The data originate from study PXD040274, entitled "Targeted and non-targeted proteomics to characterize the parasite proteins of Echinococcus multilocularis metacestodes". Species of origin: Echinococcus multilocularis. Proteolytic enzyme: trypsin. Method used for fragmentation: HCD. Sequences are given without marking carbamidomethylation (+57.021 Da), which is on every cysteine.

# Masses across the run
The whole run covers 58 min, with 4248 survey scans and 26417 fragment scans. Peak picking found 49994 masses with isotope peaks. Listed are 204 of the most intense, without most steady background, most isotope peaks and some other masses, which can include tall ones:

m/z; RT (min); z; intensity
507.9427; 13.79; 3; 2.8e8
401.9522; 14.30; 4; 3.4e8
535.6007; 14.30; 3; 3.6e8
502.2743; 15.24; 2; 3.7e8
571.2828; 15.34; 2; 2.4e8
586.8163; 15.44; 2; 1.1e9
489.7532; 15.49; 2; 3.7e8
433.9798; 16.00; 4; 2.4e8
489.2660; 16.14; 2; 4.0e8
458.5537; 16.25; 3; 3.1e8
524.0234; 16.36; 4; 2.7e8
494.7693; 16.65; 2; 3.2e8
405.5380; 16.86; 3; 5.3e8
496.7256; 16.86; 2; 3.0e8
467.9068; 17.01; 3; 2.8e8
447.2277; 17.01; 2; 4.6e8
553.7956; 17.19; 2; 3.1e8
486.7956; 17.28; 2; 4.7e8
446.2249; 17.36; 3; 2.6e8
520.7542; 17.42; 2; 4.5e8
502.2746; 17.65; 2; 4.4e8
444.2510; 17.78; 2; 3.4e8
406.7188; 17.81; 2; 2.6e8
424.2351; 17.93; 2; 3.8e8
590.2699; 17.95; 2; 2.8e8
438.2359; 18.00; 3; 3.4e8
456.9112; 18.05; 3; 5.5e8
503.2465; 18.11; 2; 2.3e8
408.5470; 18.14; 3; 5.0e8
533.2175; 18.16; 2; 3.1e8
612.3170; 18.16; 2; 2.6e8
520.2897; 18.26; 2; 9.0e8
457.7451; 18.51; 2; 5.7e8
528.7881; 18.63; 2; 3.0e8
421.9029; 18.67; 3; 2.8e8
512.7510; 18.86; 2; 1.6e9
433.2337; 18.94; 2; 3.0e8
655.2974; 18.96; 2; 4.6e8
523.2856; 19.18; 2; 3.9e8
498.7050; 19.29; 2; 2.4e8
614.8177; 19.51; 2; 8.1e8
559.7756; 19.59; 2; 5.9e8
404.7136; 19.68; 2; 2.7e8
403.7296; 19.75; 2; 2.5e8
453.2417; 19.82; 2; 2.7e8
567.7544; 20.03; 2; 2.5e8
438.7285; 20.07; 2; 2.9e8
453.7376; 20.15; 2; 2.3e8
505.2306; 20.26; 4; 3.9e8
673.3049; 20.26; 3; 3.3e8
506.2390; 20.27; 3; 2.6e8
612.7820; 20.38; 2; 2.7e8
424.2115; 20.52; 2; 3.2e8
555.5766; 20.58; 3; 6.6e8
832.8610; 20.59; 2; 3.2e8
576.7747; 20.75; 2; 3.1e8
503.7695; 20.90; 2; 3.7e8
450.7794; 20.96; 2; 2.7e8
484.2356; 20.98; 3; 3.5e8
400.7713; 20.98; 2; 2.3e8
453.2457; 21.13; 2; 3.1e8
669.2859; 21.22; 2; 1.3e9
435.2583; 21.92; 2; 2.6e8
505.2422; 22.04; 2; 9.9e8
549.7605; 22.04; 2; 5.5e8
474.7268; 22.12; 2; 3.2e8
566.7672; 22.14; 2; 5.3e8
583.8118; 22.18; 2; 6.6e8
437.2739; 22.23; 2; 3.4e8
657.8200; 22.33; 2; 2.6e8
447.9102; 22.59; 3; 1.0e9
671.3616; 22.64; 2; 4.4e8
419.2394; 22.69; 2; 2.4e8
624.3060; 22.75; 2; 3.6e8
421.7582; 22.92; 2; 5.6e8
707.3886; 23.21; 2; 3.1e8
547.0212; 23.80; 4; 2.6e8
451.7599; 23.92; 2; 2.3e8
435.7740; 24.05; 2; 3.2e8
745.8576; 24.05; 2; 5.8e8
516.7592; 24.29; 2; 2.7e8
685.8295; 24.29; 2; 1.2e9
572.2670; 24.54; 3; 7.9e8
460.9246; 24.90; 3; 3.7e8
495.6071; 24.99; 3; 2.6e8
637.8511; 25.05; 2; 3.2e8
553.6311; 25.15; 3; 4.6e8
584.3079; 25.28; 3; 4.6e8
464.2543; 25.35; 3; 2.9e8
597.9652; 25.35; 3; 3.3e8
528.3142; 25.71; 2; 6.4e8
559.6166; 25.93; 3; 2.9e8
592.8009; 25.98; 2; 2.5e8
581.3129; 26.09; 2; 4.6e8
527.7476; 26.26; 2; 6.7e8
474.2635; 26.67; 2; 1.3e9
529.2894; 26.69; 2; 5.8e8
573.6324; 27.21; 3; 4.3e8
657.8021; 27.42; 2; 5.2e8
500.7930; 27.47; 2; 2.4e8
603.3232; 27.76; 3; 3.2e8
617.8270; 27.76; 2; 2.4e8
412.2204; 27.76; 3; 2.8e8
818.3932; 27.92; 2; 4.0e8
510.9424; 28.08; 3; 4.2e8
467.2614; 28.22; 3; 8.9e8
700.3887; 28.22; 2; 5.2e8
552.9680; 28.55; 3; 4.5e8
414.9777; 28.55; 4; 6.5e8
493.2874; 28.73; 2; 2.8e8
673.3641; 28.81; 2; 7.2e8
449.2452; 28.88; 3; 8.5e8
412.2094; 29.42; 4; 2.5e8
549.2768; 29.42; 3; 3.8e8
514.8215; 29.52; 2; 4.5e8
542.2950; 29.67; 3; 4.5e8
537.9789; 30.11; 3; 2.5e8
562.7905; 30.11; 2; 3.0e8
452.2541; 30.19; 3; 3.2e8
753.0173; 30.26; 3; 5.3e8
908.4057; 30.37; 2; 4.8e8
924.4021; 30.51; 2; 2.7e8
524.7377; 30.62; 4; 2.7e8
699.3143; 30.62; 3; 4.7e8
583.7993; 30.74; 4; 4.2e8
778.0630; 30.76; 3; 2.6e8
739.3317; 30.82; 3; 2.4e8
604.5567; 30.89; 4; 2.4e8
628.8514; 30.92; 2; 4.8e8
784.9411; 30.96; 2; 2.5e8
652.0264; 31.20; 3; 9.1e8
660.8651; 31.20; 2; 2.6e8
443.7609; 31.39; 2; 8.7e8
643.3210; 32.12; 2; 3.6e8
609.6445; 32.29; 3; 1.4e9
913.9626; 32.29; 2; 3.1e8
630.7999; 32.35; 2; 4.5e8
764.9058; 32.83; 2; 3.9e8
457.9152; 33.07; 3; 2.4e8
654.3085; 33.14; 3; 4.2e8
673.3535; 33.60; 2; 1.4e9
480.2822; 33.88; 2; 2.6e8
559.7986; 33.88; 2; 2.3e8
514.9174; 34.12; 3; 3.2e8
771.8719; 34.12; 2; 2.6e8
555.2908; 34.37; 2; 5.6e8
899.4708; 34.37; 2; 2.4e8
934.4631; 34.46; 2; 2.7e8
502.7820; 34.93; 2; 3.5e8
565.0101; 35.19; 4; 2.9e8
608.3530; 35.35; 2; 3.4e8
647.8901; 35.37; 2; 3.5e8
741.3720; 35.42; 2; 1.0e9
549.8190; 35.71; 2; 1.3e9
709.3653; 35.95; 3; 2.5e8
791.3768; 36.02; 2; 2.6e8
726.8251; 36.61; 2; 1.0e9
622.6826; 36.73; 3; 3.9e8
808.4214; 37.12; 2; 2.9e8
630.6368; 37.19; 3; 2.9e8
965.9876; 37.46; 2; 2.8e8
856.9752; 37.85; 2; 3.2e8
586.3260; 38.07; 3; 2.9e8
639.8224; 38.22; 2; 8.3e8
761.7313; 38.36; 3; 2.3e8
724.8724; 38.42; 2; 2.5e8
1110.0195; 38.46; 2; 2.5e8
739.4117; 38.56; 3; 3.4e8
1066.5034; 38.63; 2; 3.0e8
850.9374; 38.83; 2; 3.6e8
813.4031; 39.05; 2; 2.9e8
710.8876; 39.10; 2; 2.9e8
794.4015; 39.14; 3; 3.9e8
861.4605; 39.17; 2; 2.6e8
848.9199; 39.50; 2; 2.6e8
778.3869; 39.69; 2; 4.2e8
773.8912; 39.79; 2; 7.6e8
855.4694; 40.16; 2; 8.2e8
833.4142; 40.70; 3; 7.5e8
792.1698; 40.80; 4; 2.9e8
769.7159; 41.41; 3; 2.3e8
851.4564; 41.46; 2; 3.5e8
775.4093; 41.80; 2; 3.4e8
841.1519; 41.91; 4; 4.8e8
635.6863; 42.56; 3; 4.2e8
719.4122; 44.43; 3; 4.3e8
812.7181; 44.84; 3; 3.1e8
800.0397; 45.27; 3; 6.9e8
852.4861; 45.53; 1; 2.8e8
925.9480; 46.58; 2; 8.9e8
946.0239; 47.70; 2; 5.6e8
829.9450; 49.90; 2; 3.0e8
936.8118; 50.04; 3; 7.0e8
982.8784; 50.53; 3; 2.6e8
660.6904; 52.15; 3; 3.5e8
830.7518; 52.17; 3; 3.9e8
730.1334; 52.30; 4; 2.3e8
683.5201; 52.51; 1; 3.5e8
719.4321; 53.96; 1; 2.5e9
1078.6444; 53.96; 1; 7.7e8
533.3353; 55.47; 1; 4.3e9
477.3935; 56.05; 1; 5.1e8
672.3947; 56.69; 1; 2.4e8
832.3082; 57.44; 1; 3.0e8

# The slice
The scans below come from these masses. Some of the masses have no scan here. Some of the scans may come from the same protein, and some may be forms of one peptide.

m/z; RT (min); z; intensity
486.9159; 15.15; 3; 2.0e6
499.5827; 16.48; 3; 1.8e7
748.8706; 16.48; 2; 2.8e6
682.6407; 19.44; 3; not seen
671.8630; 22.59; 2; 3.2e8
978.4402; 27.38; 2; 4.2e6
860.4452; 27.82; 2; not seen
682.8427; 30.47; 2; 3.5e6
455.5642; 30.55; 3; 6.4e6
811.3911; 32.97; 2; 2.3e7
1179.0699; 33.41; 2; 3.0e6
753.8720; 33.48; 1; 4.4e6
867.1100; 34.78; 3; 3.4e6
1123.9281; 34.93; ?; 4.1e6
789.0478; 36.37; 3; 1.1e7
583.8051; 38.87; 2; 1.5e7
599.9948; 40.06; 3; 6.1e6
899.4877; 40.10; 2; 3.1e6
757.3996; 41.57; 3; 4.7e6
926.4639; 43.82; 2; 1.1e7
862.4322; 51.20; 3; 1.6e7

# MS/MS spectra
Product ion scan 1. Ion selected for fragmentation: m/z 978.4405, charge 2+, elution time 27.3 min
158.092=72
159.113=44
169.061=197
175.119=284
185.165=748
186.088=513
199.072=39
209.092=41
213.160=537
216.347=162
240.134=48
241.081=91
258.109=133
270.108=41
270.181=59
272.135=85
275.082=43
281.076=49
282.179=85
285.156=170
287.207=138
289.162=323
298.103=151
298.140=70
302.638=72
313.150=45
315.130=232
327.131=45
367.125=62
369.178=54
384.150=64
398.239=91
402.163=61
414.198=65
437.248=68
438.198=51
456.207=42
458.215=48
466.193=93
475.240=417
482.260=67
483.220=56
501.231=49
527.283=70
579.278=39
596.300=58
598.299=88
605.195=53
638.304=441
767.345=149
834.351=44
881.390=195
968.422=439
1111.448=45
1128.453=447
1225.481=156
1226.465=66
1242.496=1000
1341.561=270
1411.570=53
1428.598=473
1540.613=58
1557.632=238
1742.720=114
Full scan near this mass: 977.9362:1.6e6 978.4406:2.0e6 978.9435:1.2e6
Peptide call: not identified
Some peaks fit a peptide that may have been co-isolated: LVGQESVNCSNEYWNR/2 at m/z 977.94, with 175.119 [y1], 213.160 [b2], 270.181 [b3], 289.162 [y2], 398.239 [b4], 475.240 [y3], 527.283 [b5], 638.304 [y4], 767.345 [y5], 881.390 [y6], 968.422 [y7], 1128.453 [y8], 1242.496 [y9], 1341.561 [y10], 1428.598 [y11], 1557.632 [y12], 1742.720 [y14]

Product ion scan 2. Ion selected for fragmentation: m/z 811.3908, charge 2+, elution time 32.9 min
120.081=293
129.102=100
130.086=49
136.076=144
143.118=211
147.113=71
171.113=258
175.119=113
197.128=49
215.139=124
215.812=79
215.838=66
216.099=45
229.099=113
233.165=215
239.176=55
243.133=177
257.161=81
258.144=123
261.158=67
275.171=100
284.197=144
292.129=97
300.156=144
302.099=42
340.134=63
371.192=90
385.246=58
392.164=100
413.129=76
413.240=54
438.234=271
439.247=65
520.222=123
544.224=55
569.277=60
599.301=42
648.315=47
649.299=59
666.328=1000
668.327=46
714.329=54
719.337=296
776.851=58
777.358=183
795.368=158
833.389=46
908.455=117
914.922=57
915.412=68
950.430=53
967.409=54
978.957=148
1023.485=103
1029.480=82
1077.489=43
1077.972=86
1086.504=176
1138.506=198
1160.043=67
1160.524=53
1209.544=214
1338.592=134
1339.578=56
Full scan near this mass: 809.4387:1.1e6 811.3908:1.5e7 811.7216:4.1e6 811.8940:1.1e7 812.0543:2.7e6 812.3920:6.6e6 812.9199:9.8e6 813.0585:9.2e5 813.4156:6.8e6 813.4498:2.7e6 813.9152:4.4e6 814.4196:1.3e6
Peptide call: LGIEADDIEPMYQK
How sure: 0.99
Source protein: Large ribosomal subunit protein uL18 (EmuJ_000217700, A0A087W1E5)
Explained peaks: 129.102 [y1-H2O], 130.086 [y1-NH3], 136.076 [immonium Y], 143.118 [a2], 147.113 [y1], 171.113 [b2], 215.139 [int(IE-CO)], 229.099 [int(PM)], 243.133 [int(IE)], 257.161 [y2-H2O], 258.144 [y2-NH3], 275.171 [y2], 284.197 [b3], 292.129 [int(YQ)], 300.156 [int(GIE)], 302.099 [int(ADD)], 371.192 [int(GIEA)], 385.246 [a4], 392.164 [int(PMY)], 413.240 [b4], 438.234 [y3], 520.222 [int(PMYQ)], 569.277 [y4], 599.301 [b6], 649.299 [y5-NH3], 666.328 [y5], 714.329 [b7], 777.358 [y6-H2O], 795.368 [y6], 908.455 [y7], 1023.485 [y8], 1138.506 [y9], 1209.544 [y10], 1338.592 [y11]

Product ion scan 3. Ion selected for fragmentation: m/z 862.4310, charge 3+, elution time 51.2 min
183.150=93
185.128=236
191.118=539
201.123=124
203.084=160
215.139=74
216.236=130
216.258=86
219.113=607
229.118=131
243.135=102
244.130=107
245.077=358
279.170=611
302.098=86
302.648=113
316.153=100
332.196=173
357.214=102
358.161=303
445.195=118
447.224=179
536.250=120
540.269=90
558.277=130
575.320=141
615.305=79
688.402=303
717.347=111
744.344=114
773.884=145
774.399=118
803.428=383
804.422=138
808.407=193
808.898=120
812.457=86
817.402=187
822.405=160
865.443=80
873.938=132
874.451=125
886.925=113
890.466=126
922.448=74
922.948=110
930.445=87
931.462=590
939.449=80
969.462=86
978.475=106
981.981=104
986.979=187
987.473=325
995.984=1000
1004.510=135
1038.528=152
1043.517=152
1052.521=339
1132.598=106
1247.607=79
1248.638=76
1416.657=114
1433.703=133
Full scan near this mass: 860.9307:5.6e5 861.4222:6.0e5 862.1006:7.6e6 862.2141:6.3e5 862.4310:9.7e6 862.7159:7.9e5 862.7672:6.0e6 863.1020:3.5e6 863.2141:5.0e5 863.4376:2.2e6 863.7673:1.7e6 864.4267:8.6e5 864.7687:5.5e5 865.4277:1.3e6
Peptide call: none found

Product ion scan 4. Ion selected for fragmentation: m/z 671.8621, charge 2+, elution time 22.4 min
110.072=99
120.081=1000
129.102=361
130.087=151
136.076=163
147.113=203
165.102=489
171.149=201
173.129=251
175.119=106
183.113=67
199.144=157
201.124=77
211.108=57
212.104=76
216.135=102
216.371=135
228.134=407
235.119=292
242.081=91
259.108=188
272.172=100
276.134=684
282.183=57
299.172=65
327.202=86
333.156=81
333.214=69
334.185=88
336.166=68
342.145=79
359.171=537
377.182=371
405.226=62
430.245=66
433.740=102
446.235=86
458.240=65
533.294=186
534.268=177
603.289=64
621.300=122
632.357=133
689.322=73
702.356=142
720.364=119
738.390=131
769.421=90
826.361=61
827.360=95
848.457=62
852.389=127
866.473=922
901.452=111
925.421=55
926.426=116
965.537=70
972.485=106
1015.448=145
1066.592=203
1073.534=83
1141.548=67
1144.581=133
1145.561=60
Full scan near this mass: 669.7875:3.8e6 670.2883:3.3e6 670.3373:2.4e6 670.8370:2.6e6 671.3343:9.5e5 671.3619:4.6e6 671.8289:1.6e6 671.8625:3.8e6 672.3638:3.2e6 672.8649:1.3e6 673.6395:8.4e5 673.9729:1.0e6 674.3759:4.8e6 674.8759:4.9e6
Peptide call: FQTVPHVAESVK picked at isotope +1
How sure: 0.90
Source protein: phosphoenolpyruvate carboxykinase (GTP) (I3NX80)
Explained peaks: 110.072 [immonium H], 120.081 [immonium F], 129.102 [y1-H2O], 130.087 [y1-NH3], 147.113 [y1], 173.129 [int(TV-CO)], 183.113 [int(TV-H2O)], 201.124 [int(TV)], 235.119 [int(PH)], 259.108 [b2-NH3], 276.134 [b2], 333.214 [y3], 334.185 [int(VPH)], 359.171 [b3-H2O], 377.182 [b3], 405.226 [int(PHVA)], 433.740 [y8(2+)], 458.240 [b4-H2O], 533.294 [y5], 534.268 [int(PHVAE)], 621.300 [int(PHVAES)], 632.357 [y6], 769.421 [y7], 848.457 [y8-H2O], 866.473 [y8], 965.537 [y9], 1066.592 [y10]

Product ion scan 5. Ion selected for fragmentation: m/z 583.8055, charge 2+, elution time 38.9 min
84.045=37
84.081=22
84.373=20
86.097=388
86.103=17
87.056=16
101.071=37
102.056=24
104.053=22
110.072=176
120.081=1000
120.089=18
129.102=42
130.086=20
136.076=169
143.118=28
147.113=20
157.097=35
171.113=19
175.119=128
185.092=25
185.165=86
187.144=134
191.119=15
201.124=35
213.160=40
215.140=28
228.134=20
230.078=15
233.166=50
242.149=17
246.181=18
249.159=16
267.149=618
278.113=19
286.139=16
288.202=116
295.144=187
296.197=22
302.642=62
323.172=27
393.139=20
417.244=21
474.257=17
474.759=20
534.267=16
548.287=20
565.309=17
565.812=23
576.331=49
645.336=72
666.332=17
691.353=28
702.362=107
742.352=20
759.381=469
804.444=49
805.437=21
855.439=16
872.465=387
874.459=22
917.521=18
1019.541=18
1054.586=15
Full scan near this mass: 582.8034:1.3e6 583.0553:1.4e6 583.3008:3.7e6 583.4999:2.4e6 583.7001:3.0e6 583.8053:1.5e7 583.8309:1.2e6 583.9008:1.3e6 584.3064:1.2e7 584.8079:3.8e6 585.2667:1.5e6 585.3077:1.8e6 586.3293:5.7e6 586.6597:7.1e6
Peptide call: FFLGGPMELR
How sure: 0.99
Source protein: Sorting and assembly machinery component 50 (EmuJ_000320200, A0A068Y267)
Explained peaks: 84.045 [immonium E-H2O], 86.097 [immonium L/I], 102.056 [immonium E], 104.053 [immonium M], 120.081 [immonium F], 143.118 [int(LG-CO)], 171.113 [int(LG)], 175.119 [y1], 228.134 [int(LGG)], 267.149 [a2], 288.202 [y2], 295.144 [b2], 323.172 [y5(2+)], 417.244 [y3], 548.287 [y4], 645.336 [y5], 702.362 [y6], 742.352 [y7-NH3], 759.381 [y7], 855.439 [y8-NH3], 872.465 [y8], 1019.541 [y9]

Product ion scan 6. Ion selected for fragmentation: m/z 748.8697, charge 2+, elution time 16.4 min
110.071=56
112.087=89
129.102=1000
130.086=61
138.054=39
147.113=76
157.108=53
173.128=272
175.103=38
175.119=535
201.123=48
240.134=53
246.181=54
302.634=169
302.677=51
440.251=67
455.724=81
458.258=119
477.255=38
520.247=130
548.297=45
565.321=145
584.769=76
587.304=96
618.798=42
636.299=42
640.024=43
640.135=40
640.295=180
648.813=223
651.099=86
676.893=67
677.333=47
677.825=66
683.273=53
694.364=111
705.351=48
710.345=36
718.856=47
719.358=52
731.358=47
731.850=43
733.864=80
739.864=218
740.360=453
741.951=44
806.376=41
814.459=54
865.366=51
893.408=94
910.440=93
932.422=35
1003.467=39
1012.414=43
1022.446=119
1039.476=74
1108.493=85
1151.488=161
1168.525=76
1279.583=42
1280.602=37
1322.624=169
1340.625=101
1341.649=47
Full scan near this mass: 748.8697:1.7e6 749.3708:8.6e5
Peptide call: SLKEESEEAYRR
How sure: 0.99
Source protein: Large ribosomal subunit protein uL18 (EmuJ_000217700, A0A087W1E5)
Explained peaks: 112.087 [immonium R-NH3], 157.108 [y1-H2O], 173.128 [a2], 175.119 [y1], 201.123 [b2], 440.251 [b4-H2O], 455.724 [y7(2+)], 458.258 [b4], 477.255 [y3-NH3], 520.247 [y8(2+)], 548.297 [y4-NH3], 565.321 [y4], 584.769 [y9(2+)], 587.304 [b5], 640.295 [y10-NH3(2+)], 648.813 [y10(2+)], 677.333 [y5-NH3], 694.364 [y5], 705.351 [y11(2+)], 739.864 [parent-H2O(2+)], 740.360 [parent-NH3(2+)], 806.376 [y6-NH3], 893.408 [y7-NH3], 910.440 [y7], 932.422 [b8], 1003.467 [b9], 1022.446 [y8-NH3], 1039.476 [y8], 1151.488 [y9-NH3], 1168.525 [y9], 1279.583 [y10-NH3], 1322.624 [b11]

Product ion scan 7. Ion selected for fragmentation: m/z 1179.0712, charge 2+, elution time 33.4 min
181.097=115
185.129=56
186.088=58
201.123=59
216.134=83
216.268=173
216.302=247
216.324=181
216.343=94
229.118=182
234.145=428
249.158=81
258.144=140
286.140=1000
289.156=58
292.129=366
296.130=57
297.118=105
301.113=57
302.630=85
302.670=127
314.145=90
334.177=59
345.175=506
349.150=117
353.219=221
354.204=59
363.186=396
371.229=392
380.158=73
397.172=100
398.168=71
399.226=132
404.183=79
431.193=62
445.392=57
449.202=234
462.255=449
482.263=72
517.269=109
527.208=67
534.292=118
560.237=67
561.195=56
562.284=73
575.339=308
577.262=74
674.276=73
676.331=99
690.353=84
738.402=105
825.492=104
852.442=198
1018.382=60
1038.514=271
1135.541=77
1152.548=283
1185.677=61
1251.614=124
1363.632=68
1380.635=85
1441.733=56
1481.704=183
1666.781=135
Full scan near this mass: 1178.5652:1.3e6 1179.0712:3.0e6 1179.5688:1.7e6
Peptide call: LDGLYQGQTEVNGENYLVESK picked at isotope +1
How sure: 0.99
Source protein: Large ribosomal subunit protein uL18 (EmuJ_000217700, A0A087W1E5)
Explained peaks: 186.088 [int(QG)], 201.123 [a2], 216.134 [y2-H2O], 229.118 [b2], 234.145 [y2], 258.144 [a3], 286.140 [b3], 292.129 [int(YQ)], 301.113 [int(NGE)], 314.145 [int(QGQ)], 334.177 [int(GLY)], 345.175 [y3-H2O], 349.150 [int(YQG)], 363.186 [y3], 371.229 [a4], 399.226 [b4], 449.202 [int(DGLY)], 462.255 [y4], 534.292 [a5], 562.284 [b5], 575.339 [y5], 690.353 [b6], 738.402 [y6], 852.442 [y7], 1038.514 [y9], 1135.541 [y10-NH3], 1152.548 [y10], 1251.614 [y11], 1363.632 [y12-NH3], 1481.704 [y13], 1666.781 [y15]

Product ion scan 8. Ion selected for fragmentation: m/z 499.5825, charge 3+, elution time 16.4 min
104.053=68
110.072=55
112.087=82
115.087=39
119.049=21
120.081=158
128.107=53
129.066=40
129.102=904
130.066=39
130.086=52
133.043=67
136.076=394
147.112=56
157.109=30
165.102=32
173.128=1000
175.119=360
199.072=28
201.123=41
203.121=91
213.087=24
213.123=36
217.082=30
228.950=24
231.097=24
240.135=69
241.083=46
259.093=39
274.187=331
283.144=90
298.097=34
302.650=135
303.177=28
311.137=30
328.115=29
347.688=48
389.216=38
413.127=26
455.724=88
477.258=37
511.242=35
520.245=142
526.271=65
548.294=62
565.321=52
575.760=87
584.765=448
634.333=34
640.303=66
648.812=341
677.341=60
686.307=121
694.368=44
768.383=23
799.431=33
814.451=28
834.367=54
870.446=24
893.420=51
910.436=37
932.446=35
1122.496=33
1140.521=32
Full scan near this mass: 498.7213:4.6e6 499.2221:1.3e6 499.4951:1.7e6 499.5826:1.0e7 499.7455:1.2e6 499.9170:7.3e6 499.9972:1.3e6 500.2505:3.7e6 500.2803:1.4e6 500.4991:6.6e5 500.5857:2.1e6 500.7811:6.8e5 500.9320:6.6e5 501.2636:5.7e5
Same neutral mass as scan 6, at another charge and at about the same time. Recurring here: scan 6's y1, y4, y5, y7, y7(2+), y8(2+), y9(2+) and y10(2+).
Peptide call: SLKEESEEAYRR
How sure: 0.99
Source protein: Large ribosomal subunit protein uL18 (EmuJ_000217700, A0A087W1E5)
Explained peaks: 112.087 [immonium R-NH3], 136.076 [immonium Y], 157.109 [y1-H2O], 173.128 [a2], 175.119 [y1], 199.072 [int(ES-H2O)], 201.123 [b2], 217.082 [int(ES)], 231.097 [int(EE-CO)], 241.083 [int(EE-H2O)], 259.093 [int(EE)], 347.688 [y5(2+)], 455.724 [y7(2+)], 477.258 [y3-NH3], 511.242 [y8-H2O(2+)], 520.245 [y8(2+)], 548.294 [y4-NH3], 565.321 [y4], 575.760 [y9-H2O(2+)], 584.765 [y9(2+)], 640.303 [y10-NH3(2+)], 648.812 [y10(2+)], 677.341 [y5-NH3], 694.368 [y5], 893.420 [y7-NH3], 910.436 [y7]

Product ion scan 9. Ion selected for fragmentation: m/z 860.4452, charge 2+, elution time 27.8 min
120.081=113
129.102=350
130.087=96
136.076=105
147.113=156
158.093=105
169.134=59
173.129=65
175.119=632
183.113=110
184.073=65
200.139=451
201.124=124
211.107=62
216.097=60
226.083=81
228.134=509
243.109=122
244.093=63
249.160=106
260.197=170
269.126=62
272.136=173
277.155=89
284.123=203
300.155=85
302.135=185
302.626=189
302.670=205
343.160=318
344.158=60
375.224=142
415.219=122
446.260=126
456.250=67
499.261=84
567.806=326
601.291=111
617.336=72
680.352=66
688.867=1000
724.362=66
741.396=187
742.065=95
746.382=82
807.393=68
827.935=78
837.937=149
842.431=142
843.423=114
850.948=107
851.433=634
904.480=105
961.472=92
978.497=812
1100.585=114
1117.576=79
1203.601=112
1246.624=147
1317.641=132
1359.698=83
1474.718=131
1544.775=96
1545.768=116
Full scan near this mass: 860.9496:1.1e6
Peptide call: unidentified
Some peaks fit a peptide that may have been co-isolated: NLDIERPTYTNLNR/2 at m/z 859.95, with 175.119 [y1], 228.134 [b2], 343.160 [b3], 617.336 [y5], 978.497 [y8], 1203.601 [b10], 1317.641 [b11], 1544.775 [b13]

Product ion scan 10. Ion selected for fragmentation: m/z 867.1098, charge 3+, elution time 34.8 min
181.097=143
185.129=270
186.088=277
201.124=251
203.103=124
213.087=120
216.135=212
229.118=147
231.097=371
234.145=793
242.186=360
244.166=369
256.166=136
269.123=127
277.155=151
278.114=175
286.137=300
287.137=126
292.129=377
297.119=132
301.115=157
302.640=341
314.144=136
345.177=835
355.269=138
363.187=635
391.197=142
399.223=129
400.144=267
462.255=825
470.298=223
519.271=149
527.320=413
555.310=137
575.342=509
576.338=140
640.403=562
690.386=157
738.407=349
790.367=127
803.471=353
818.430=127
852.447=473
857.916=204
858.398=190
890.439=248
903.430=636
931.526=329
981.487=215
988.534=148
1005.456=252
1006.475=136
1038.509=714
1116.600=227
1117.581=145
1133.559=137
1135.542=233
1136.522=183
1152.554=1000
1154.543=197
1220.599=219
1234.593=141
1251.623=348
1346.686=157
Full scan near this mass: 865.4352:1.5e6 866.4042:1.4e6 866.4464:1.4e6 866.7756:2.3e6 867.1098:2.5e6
Peptide call: LKLDGLYQGQTEVNGENYLVESK picked at isotope +2
How sure: 0.99
Source protein: Large ribosomal subunit protein uL18 (EmuJ_000217700, A0A087W1E5)
Explained peaks: 186.088 [int(QG)], 201.124 [int(LD-CO)], 203.103 [int(TE-CO)], 213.087 [int(TE-H2O)], 216.135 [y2-H2O], 229.118 [int(LD)], 231.097 [int(TE)], 234.145 [y2], 242.186 [b2], 269.123 [int(GQT-H2O)], 277.155 [int(LY)], 278.114 [int(NY)], 286.137 [int(LDG)], 287.137 [int(GQT)], 292.129 [int(YQ)], 301.115 [int(NGE)], 314.144 [int(QGQ)], 345.177 [y3-H2O], 355.269 [b3], 363.187 [y3], 391.197 [int(NYL)], 399.223 [int(LDGL)], 462.255 [y4], 470.298 [b4], 527.320 [b5], 575.342 [y5], 640.403 [b6], 738.407 [y6], 803.471 [b7], 852.447 [y7], 931.526 [b8], 981.487 [y8], 1038.509 [y9], 1116.600 [b10], 1152.554 [y10], 1234.593 [y11-NH3], 1251.623 [y11], 1346.686 [b12]

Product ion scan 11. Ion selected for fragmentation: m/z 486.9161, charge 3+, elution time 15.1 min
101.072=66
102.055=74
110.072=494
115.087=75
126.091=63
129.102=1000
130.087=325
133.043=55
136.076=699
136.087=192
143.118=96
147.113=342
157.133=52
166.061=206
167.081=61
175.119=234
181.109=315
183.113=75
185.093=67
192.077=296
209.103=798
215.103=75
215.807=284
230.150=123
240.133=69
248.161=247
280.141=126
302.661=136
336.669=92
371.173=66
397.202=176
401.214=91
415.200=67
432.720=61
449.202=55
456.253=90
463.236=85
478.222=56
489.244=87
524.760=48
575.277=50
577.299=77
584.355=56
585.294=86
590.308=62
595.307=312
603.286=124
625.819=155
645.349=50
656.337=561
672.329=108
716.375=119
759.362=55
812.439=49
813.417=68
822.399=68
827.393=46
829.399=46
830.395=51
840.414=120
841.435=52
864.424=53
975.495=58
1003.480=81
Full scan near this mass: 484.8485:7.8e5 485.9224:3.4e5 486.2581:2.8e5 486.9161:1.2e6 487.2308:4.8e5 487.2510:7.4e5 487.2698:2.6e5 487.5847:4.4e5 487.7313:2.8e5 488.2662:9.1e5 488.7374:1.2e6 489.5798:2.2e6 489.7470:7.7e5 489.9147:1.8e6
Peptide call: AHAAIREDPSYTK
How sure: 0.99
Source protein: Large ribosomal subunit protein uL18 (EmuJ_000217700, A0A087W1E5)
Explained peaks: 102.055 [immonium E], 110.072 [immonium H], 129.102 [y1-H2O], 130.087 [y1-NH3], 136.076 [immonium Y], 147.113 [y1], 167.081 [int(PS-H2O)], 181.109 [a2], 185.093 [int(PS)], 209.103 [b2], 230.150 [y2-H2O], 248.161 [y2], 280.141 [b3], 432.720 [b8(2+)], 449.202 [int(PSYT)], 463.236 [y12(3+)], 489.244 [y8-H2O(2+)], 524.760 [b10(2+)], 577.299 [y5-H2O], 590.308 [y10(2+)], 595.307 [y5], 625.819 [y11(2+)], 864.424 [b8]

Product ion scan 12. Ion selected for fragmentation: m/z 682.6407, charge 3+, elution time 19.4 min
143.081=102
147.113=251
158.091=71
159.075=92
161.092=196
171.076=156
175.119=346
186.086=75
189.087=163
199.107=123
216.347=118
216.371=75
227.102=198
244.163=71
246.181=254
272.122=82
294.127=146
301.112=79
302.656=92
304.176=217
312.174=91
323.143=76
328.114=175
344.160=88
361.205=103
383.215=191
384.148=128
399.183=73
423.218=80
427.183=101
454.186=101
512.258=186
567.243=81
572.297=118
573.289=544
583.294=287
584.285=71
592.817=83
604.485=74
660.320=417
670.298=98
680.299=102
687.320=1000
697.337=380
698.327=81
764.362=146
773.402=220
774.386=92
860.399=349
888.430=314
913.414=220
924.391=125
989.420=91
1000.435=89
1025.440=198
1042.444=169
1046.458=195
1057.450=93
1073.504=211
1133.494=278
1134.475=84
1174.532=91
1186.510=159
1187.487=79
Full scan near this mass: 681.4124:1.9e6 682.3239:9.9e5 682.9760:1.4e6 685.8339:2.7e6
Peptide call: RFPGNDPESGEYNAEAHR
How sure: 0.99
Source protein: Large ribosomal subunit protein uL18 (EmuJ_000217700, A0A087W1E5)
Explained peaks: 158.091 [y1-NH3], 175.119 [y1], 186.086 [int(NA)], 199.107 [int(PE-CO)], 227.102 [int(PE)], 272.122 [int(AEA)], 304.176 [b2], 312.174 [y2], 344.160 [b6(2+)], 383.215 [y3], 384.148 [int(PGND)], 512.258 [y4], 567.243 [y10(2+)], 572.297 [b5], 583.294 [y5], 670.298 [b6-NH3], 680.299 [y12(2+)], 687.320 [b6], 697.337 [y6], 860.399 [y7], 913.414 [b8], 1000.435 [b9], 1046.458 [y9], 1133.494 [y10], 1186.510 [b11]

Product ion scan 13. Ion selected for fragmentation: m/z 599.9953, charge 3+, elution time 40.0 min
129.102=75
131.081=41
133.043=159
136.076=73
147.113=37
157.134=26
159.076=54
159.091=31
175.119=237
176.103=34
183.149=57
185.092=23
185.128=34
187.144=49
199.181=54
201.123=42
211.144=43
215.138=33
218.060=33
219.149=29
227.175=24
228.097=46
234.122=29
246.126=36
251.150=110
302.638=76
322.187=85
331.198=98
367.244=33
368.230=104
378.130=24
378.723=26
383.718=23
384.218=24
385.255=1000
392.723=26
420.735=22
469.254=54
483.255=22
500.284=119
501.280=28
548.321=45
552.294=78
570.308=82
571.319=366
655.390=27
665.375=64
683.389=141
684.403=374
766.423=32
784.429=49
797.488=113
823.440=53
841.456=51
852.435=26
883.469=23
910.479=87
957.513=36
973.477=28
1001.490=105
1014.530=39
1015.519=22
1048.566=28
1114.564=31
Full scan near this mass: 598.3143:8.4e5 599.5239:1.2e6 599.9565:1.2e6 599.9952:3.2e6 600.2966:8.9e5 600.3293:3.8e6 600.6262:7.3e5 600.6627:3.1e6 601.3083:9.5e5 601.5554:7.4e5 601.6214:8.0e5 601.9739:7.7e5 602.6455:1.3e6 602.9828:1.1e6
Peptide call: LHAFTLTGCLLADPIR
How sure: 0.99
Source protein: Sorting and assembly machinery component 50 (EmuJ_000320200, A0A068Y267)
Explained peaks: 131.081 [int(TG-CO)], 133.043 [immonium C(cam)], 157.134 [int(LA-CO)], 159.076 [int(TG)], 175.119 [y1], 183.149 [int(PI-CO)], 185.128 [int(LA)], 187.144 [int(TL-CO)], 199.181 [int(LL-CO)], 211.144 [int(PI)], 215.138 [int(TL)], 218.060 [int(GC)], 227.175 [int(LL)], 251.150 [b2], 322.187 [b3], 367.244 [y3-H2O], 368.230 [y3-NH3], 383.718 [b7-H2O(2+)], 385.255 [y3], 392.723 [b7(2+)], 469.254 [b4], 483.255 [y4-NH3], 500.284 [y4], 552.294 [b5-H2O], 570.308 [b5], 571.319 [y5], 655.390 [a6], 665.375 [y12(2+)], 683.389 [b6], 684.403 [y6], 766.423 [b7-H2O], 784.429 [b7], 797.488 [y7], 823.440 [b8-H2O], 841.456 [b8], 957.513 [y8], 1001.490 [b9], 1014.530 [y9], 1114.564 [b10]

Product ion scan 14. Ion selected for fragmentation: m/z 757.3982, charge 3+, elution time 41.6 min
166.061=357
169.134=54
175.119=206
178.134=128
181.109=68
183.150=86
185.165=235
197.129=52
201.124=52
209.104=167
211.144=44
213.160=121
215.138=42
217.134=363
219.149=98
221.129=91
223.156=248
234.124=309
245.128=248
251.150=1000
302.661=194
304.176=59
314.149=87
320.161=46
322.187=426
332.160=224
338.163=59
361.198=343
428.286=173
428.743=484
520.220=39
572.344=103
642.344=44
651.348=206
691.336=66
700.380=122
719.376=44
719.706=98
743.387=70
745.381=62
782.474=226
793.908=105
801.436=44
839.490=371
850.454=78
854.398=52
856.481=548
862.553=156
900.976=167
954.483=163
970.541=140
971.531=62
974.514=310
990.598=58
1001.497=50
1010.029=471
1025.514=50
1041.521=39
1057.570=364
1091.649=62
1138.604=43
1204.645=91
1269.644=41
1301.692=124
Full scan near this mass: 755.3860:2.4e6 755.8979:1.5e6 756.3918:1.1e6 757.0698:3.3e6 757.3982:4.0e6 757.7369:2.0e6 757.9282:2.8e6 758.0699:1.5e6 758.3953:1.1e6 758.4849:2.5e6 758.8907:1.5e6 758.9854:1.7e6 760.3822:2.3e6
Peptide call: LHAFTLTGCLLADPIREWR picked at isotope +1
How sure: 0.90
Source protein: Sorting and assembly machinery component 50 (EmuJ_000320200, A0A068Y267)
Explained peaks: 175.119 [y1], 181.109 [int(HA-CO)], 183.150 [int(PI-CO)], 197.129 [int(TL-H2O)], 209.104 [int(HA)], 211.144 [int(PI)], 215.138 [int(TL)], 223.156 [a2], 251.150 [b2], 304.176 [b3-H2O], 320.161 [int(AFT)], 322.187 [b3], 361.198 [y2], 428.743 [y6(2+)], 719.376 [y18(3+)], 719.706 [y18(3+) M+1], 743.387 [y12(2+)], 793.908 [y13(2+)], 850.454 [y14(2+)], 856.481 [y6], 900.976 [y15(2+)], 954.483 [y7-NH3], 974.514 [y16(2+)], 1001.497 [b9], 1010.029 [y17(2+)], 1025.514 [y8-NH3], 1138.604 [y9-NH3]

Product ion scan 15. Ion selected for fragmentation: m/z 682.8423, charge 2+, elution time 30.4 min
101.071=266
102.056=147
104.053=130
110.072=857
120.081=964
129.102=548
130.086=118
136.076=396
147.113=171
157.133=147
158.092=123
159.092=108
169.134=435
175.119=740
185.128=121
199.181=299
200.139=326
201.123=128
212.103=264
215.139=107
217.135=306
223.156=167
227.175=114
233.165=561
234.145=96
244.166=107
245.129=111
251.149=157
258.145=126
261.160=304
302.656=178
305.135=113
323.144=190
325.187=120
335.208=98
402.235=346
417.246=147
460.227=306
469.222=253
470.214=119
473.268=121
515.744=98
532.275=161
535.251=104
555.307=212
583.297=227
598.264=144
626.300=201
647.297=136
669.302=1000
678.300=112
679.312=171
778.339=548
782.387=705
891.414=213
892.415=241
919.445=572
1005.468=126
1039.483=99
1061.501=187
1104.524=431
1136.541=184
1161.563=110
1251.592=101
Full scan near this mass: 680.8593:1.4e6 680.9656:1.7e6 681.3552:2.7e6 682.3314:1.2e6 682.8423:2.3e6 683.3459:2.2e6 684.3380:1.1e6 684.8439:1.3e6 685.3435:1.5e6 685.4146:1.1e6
Peptide call: IFGQHIAEYMR
How sure: 0.99
Source protein: Large ribosomal subunit protein uL18 (EmuJ_000217700, A0A087W1E5)
Explained peaks: 101.071 [immonium Q], 102.056 [immonium E], 104.053 [immonium M], 110.072 [immonium H], 120.081 [immonium F], 136.076 [immonium Y], 157.133 [int(IA-CO)], 158.092 [y1-NH3], 175.119 [y1], 185.128 [int(IA)], 223.156 [int(HI-CO)], 233.165 [a2], 251.149 [int(HI)], 261.160 [b2], 323.144 [int(GQH)], 460.227 [y7(2+)], 469.222 [y3], 470.214 [int(FGQH)], 515.744 [y8-NH3(2+)], 555.307 [a5], 583.297 [b5], 598.264 [y4], 626.300 [y10(2+)], 669.302 [y5], 782.387 [y6], 919.445 [y7], 1104.524 [y9], 1251.592 [y10]
Further peaks fit a co-eluting peptide: GSTDNIMDDIER/2 at m/z 683.30, with 417.246 [y3], 532.275 [y4], 647.297 [y5], 778.339 [y6], 1005.468 [y8]

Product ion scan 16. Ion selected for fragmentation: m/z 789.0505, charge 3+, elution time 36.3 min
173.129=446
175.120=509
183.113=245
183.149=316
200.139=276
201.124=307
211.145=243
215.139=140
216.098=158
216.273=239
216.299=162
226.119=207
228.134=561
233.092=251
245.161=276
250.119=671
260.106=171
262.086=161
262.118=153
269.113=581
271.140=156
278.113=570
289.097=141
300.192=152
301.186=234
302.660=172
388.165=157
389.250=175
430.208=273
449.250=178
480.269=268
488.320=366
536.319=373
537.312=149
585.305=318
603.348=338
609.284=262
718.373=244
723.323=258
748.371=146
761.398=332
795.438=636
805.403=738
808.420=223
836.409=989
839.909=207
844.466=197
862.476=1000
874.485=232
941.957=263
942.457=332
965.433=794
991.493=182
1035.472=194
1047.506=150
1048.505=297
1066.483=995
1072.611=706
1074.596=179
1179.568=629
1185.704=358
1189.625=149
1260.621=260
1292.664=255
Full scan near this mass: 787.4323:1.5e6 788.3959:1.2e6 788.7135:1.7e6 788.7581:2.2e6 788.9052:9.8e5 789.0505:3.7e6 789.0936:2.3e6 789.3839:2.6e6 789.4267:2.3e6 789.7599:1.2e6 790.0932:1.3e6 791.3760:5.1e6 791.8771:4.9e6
Peptide call: GAVCPTHLPKPGFQMGFGVNYS picked at isotope +1
How sure: 0.90
Source protein: Sorting and assembly machinery component 50 (EmuJ_000320200, A0A068Y267)
Explained peaks: 200.139 [a3], 228.134 [b3], 269.113 [y2], 388.165 [b4], 723.323 [b7], 836.409 [b8], 839.909 [b16(2+)], 941.957 [b18(2+)], 942.457 [b18(2+) M+1], 991.493 [b19(2+)], 1048.505 [b20(2+)]

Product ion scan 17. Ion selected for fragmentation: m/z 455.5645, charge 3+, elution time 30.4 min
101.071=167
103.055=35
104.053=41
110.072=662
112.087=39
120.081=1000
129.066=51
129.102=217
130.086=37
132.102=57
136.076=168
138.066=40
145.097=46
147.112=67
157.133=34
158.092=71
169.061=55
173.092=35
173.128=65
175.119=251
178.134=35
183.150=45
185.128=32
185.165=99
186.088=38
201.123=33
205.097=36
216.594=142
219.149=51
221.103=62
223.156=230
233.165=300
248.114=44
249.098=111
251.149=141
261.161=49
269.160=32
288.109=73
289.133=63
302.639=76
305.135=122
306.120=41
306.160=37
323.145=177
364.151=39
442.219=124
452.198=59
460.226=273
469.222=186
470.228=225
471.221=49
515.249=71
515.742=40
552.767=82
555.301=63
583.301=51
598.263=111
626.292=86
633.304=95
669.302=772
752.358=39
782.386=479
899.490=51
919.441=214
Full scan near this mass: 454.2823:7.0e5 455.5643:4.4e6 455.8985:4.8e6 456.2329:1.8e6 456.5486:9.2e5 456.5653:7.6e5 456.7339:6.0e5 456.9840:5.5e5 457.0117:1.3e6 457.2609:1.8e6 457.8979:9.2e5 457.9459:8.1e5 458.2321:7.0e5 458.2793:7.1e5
Same neutral mass as scan 15, at another charge and at about the same time. Recurring here: scan 15's b5, y1, y3, y4, y5, y6, y7 and y7(2+).
Peptide call: IFGQHIAEYMR
How sure: 0.99
Source protein: Large ribosomal subunit protein uL18 (EmuJ_000217700, A0A087W1E5)
Explained peaks: 101.071 [immonium Q], 104.053 [immonium M], 110.072 [immonium H], 112.087 [immonium R-NH3], 120.081 [immonium F], 136.076 [immonium Y], 157.133 [int(IA-CO)], 158.092 [y1-NH3], 175.119 [y1], 185.128 [int(IA)], 186.088 [int(GQ)], 205.097 [int(FG)], 223.156 [int(HI-CO)], 233.165 [a2], 251.149 [int(HI)], 261.161 [b2], 289.133 [y2-NH3], 306.160 [y2], 323.145 [int(GQH)], 364.151 [int(AEY)], 452.198 [y3-NH3], 460.226 [y7(2+)], 469.222 [y3], 515.249 [y8-H2O(2+)], 515.742 [y8-NH3(2+)], 552.767 [y9(2+)], 555.301 [a5], 583.301 [b5], 598.263 [y4], 669.302 [y5], 782.386 [y6], 919.441 [y7]

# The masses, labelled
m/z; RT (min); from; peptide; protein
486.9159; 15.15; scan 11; AHAAIREDPSYTK; Large ribosomal subunit protein uL18 (A0A087W1E5)
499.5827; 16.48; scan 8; SLKEESEEAYRR; Large ribosomal subunit protein uL18 (A0A087W1E5)
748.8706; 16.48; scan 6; SLKEESEEAYRR; Large ribosomal subunit protein uL18 (A0A087W1E5)
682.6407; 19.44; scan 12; RFPGNDPESGEYNAEAHR; Large ribosomal subunit protein uL18 (A0A087W1E5)
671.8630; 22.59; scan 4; FQTVPHVAESVK picked at isotope +1; phosphoenolpyruvate carboxykinase (GTP) (I3NX80)
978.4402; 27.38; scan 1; unlabelled; -
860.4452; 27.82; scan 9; unlabelled; -
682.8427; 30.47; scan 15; IFGQHIAEYMR; Large ribosomal subunit protein uL18 (A0A087W1E5)
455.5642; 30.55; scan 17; IFGQHIAEYMR; Large ribosomal subunit protein uL18 (A0A087W1E5)
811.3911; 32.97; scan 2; LGIEADDIEPMYQK; Large ribosomal subunit protein uL18 (A0A087W1E5)
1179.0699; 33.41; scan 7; LDGLYQGQTEVNGENYLVESK picked at isotope +1; Large ribosomal subunit protein uL18 (A0A087W1E5)
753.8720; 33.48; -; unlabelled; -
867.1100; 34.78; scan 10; LKLDGLYQGQTEVNGENYLVESK picked at isotope +2; Large ribosomal subunit protein uL18 (A0A087W1E5)
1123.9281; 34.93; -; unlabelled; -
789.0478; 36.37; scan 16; GAVCPTHLPKPGFQMGFGVNYS picked at isotope +1; Sorting and assembly machinery component 50 (A0A068Y267)
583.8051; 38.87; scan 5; FFLGGPMELR; Sorting and assembly machinery component 50 (A0A068Y267)
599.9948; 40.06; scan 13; LHAFTLTGCLLADPIR; Sorting and assembly machinery component 50 (A0A068Y267)
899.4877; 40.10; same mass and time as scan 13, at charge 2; LHAFTLTGCLLADPIR; Sorting and assembly machinery component 50 (A0A068Y267)
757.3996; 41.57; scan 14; LHAFTLTGCLLADPIREWR picked at isotope +1; Sorting and assembly machinery component 50 (A0A068Y267)
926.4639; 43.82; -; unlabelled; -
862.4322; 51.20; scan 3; unlabelled; -

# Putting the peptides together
- Scans 2, 6, 7, 8, 10, 11, 12, 15 and 17: 7 peptides of Large ribosomal subunit protein uL18 (EmuJ_000217700, A0A087W1E5). These scans cover residues 113-135, 178-195, 198-220 and 228-254 of its 299 residues.
- Scans 5, 13, 14 and 16: 4 peptides of Sorting and assembly machinery component 50 (EmuJ_000320200, A0A068Y267). These scans cover residues 324-333, 401-419 and 470-491 of its 491 residues.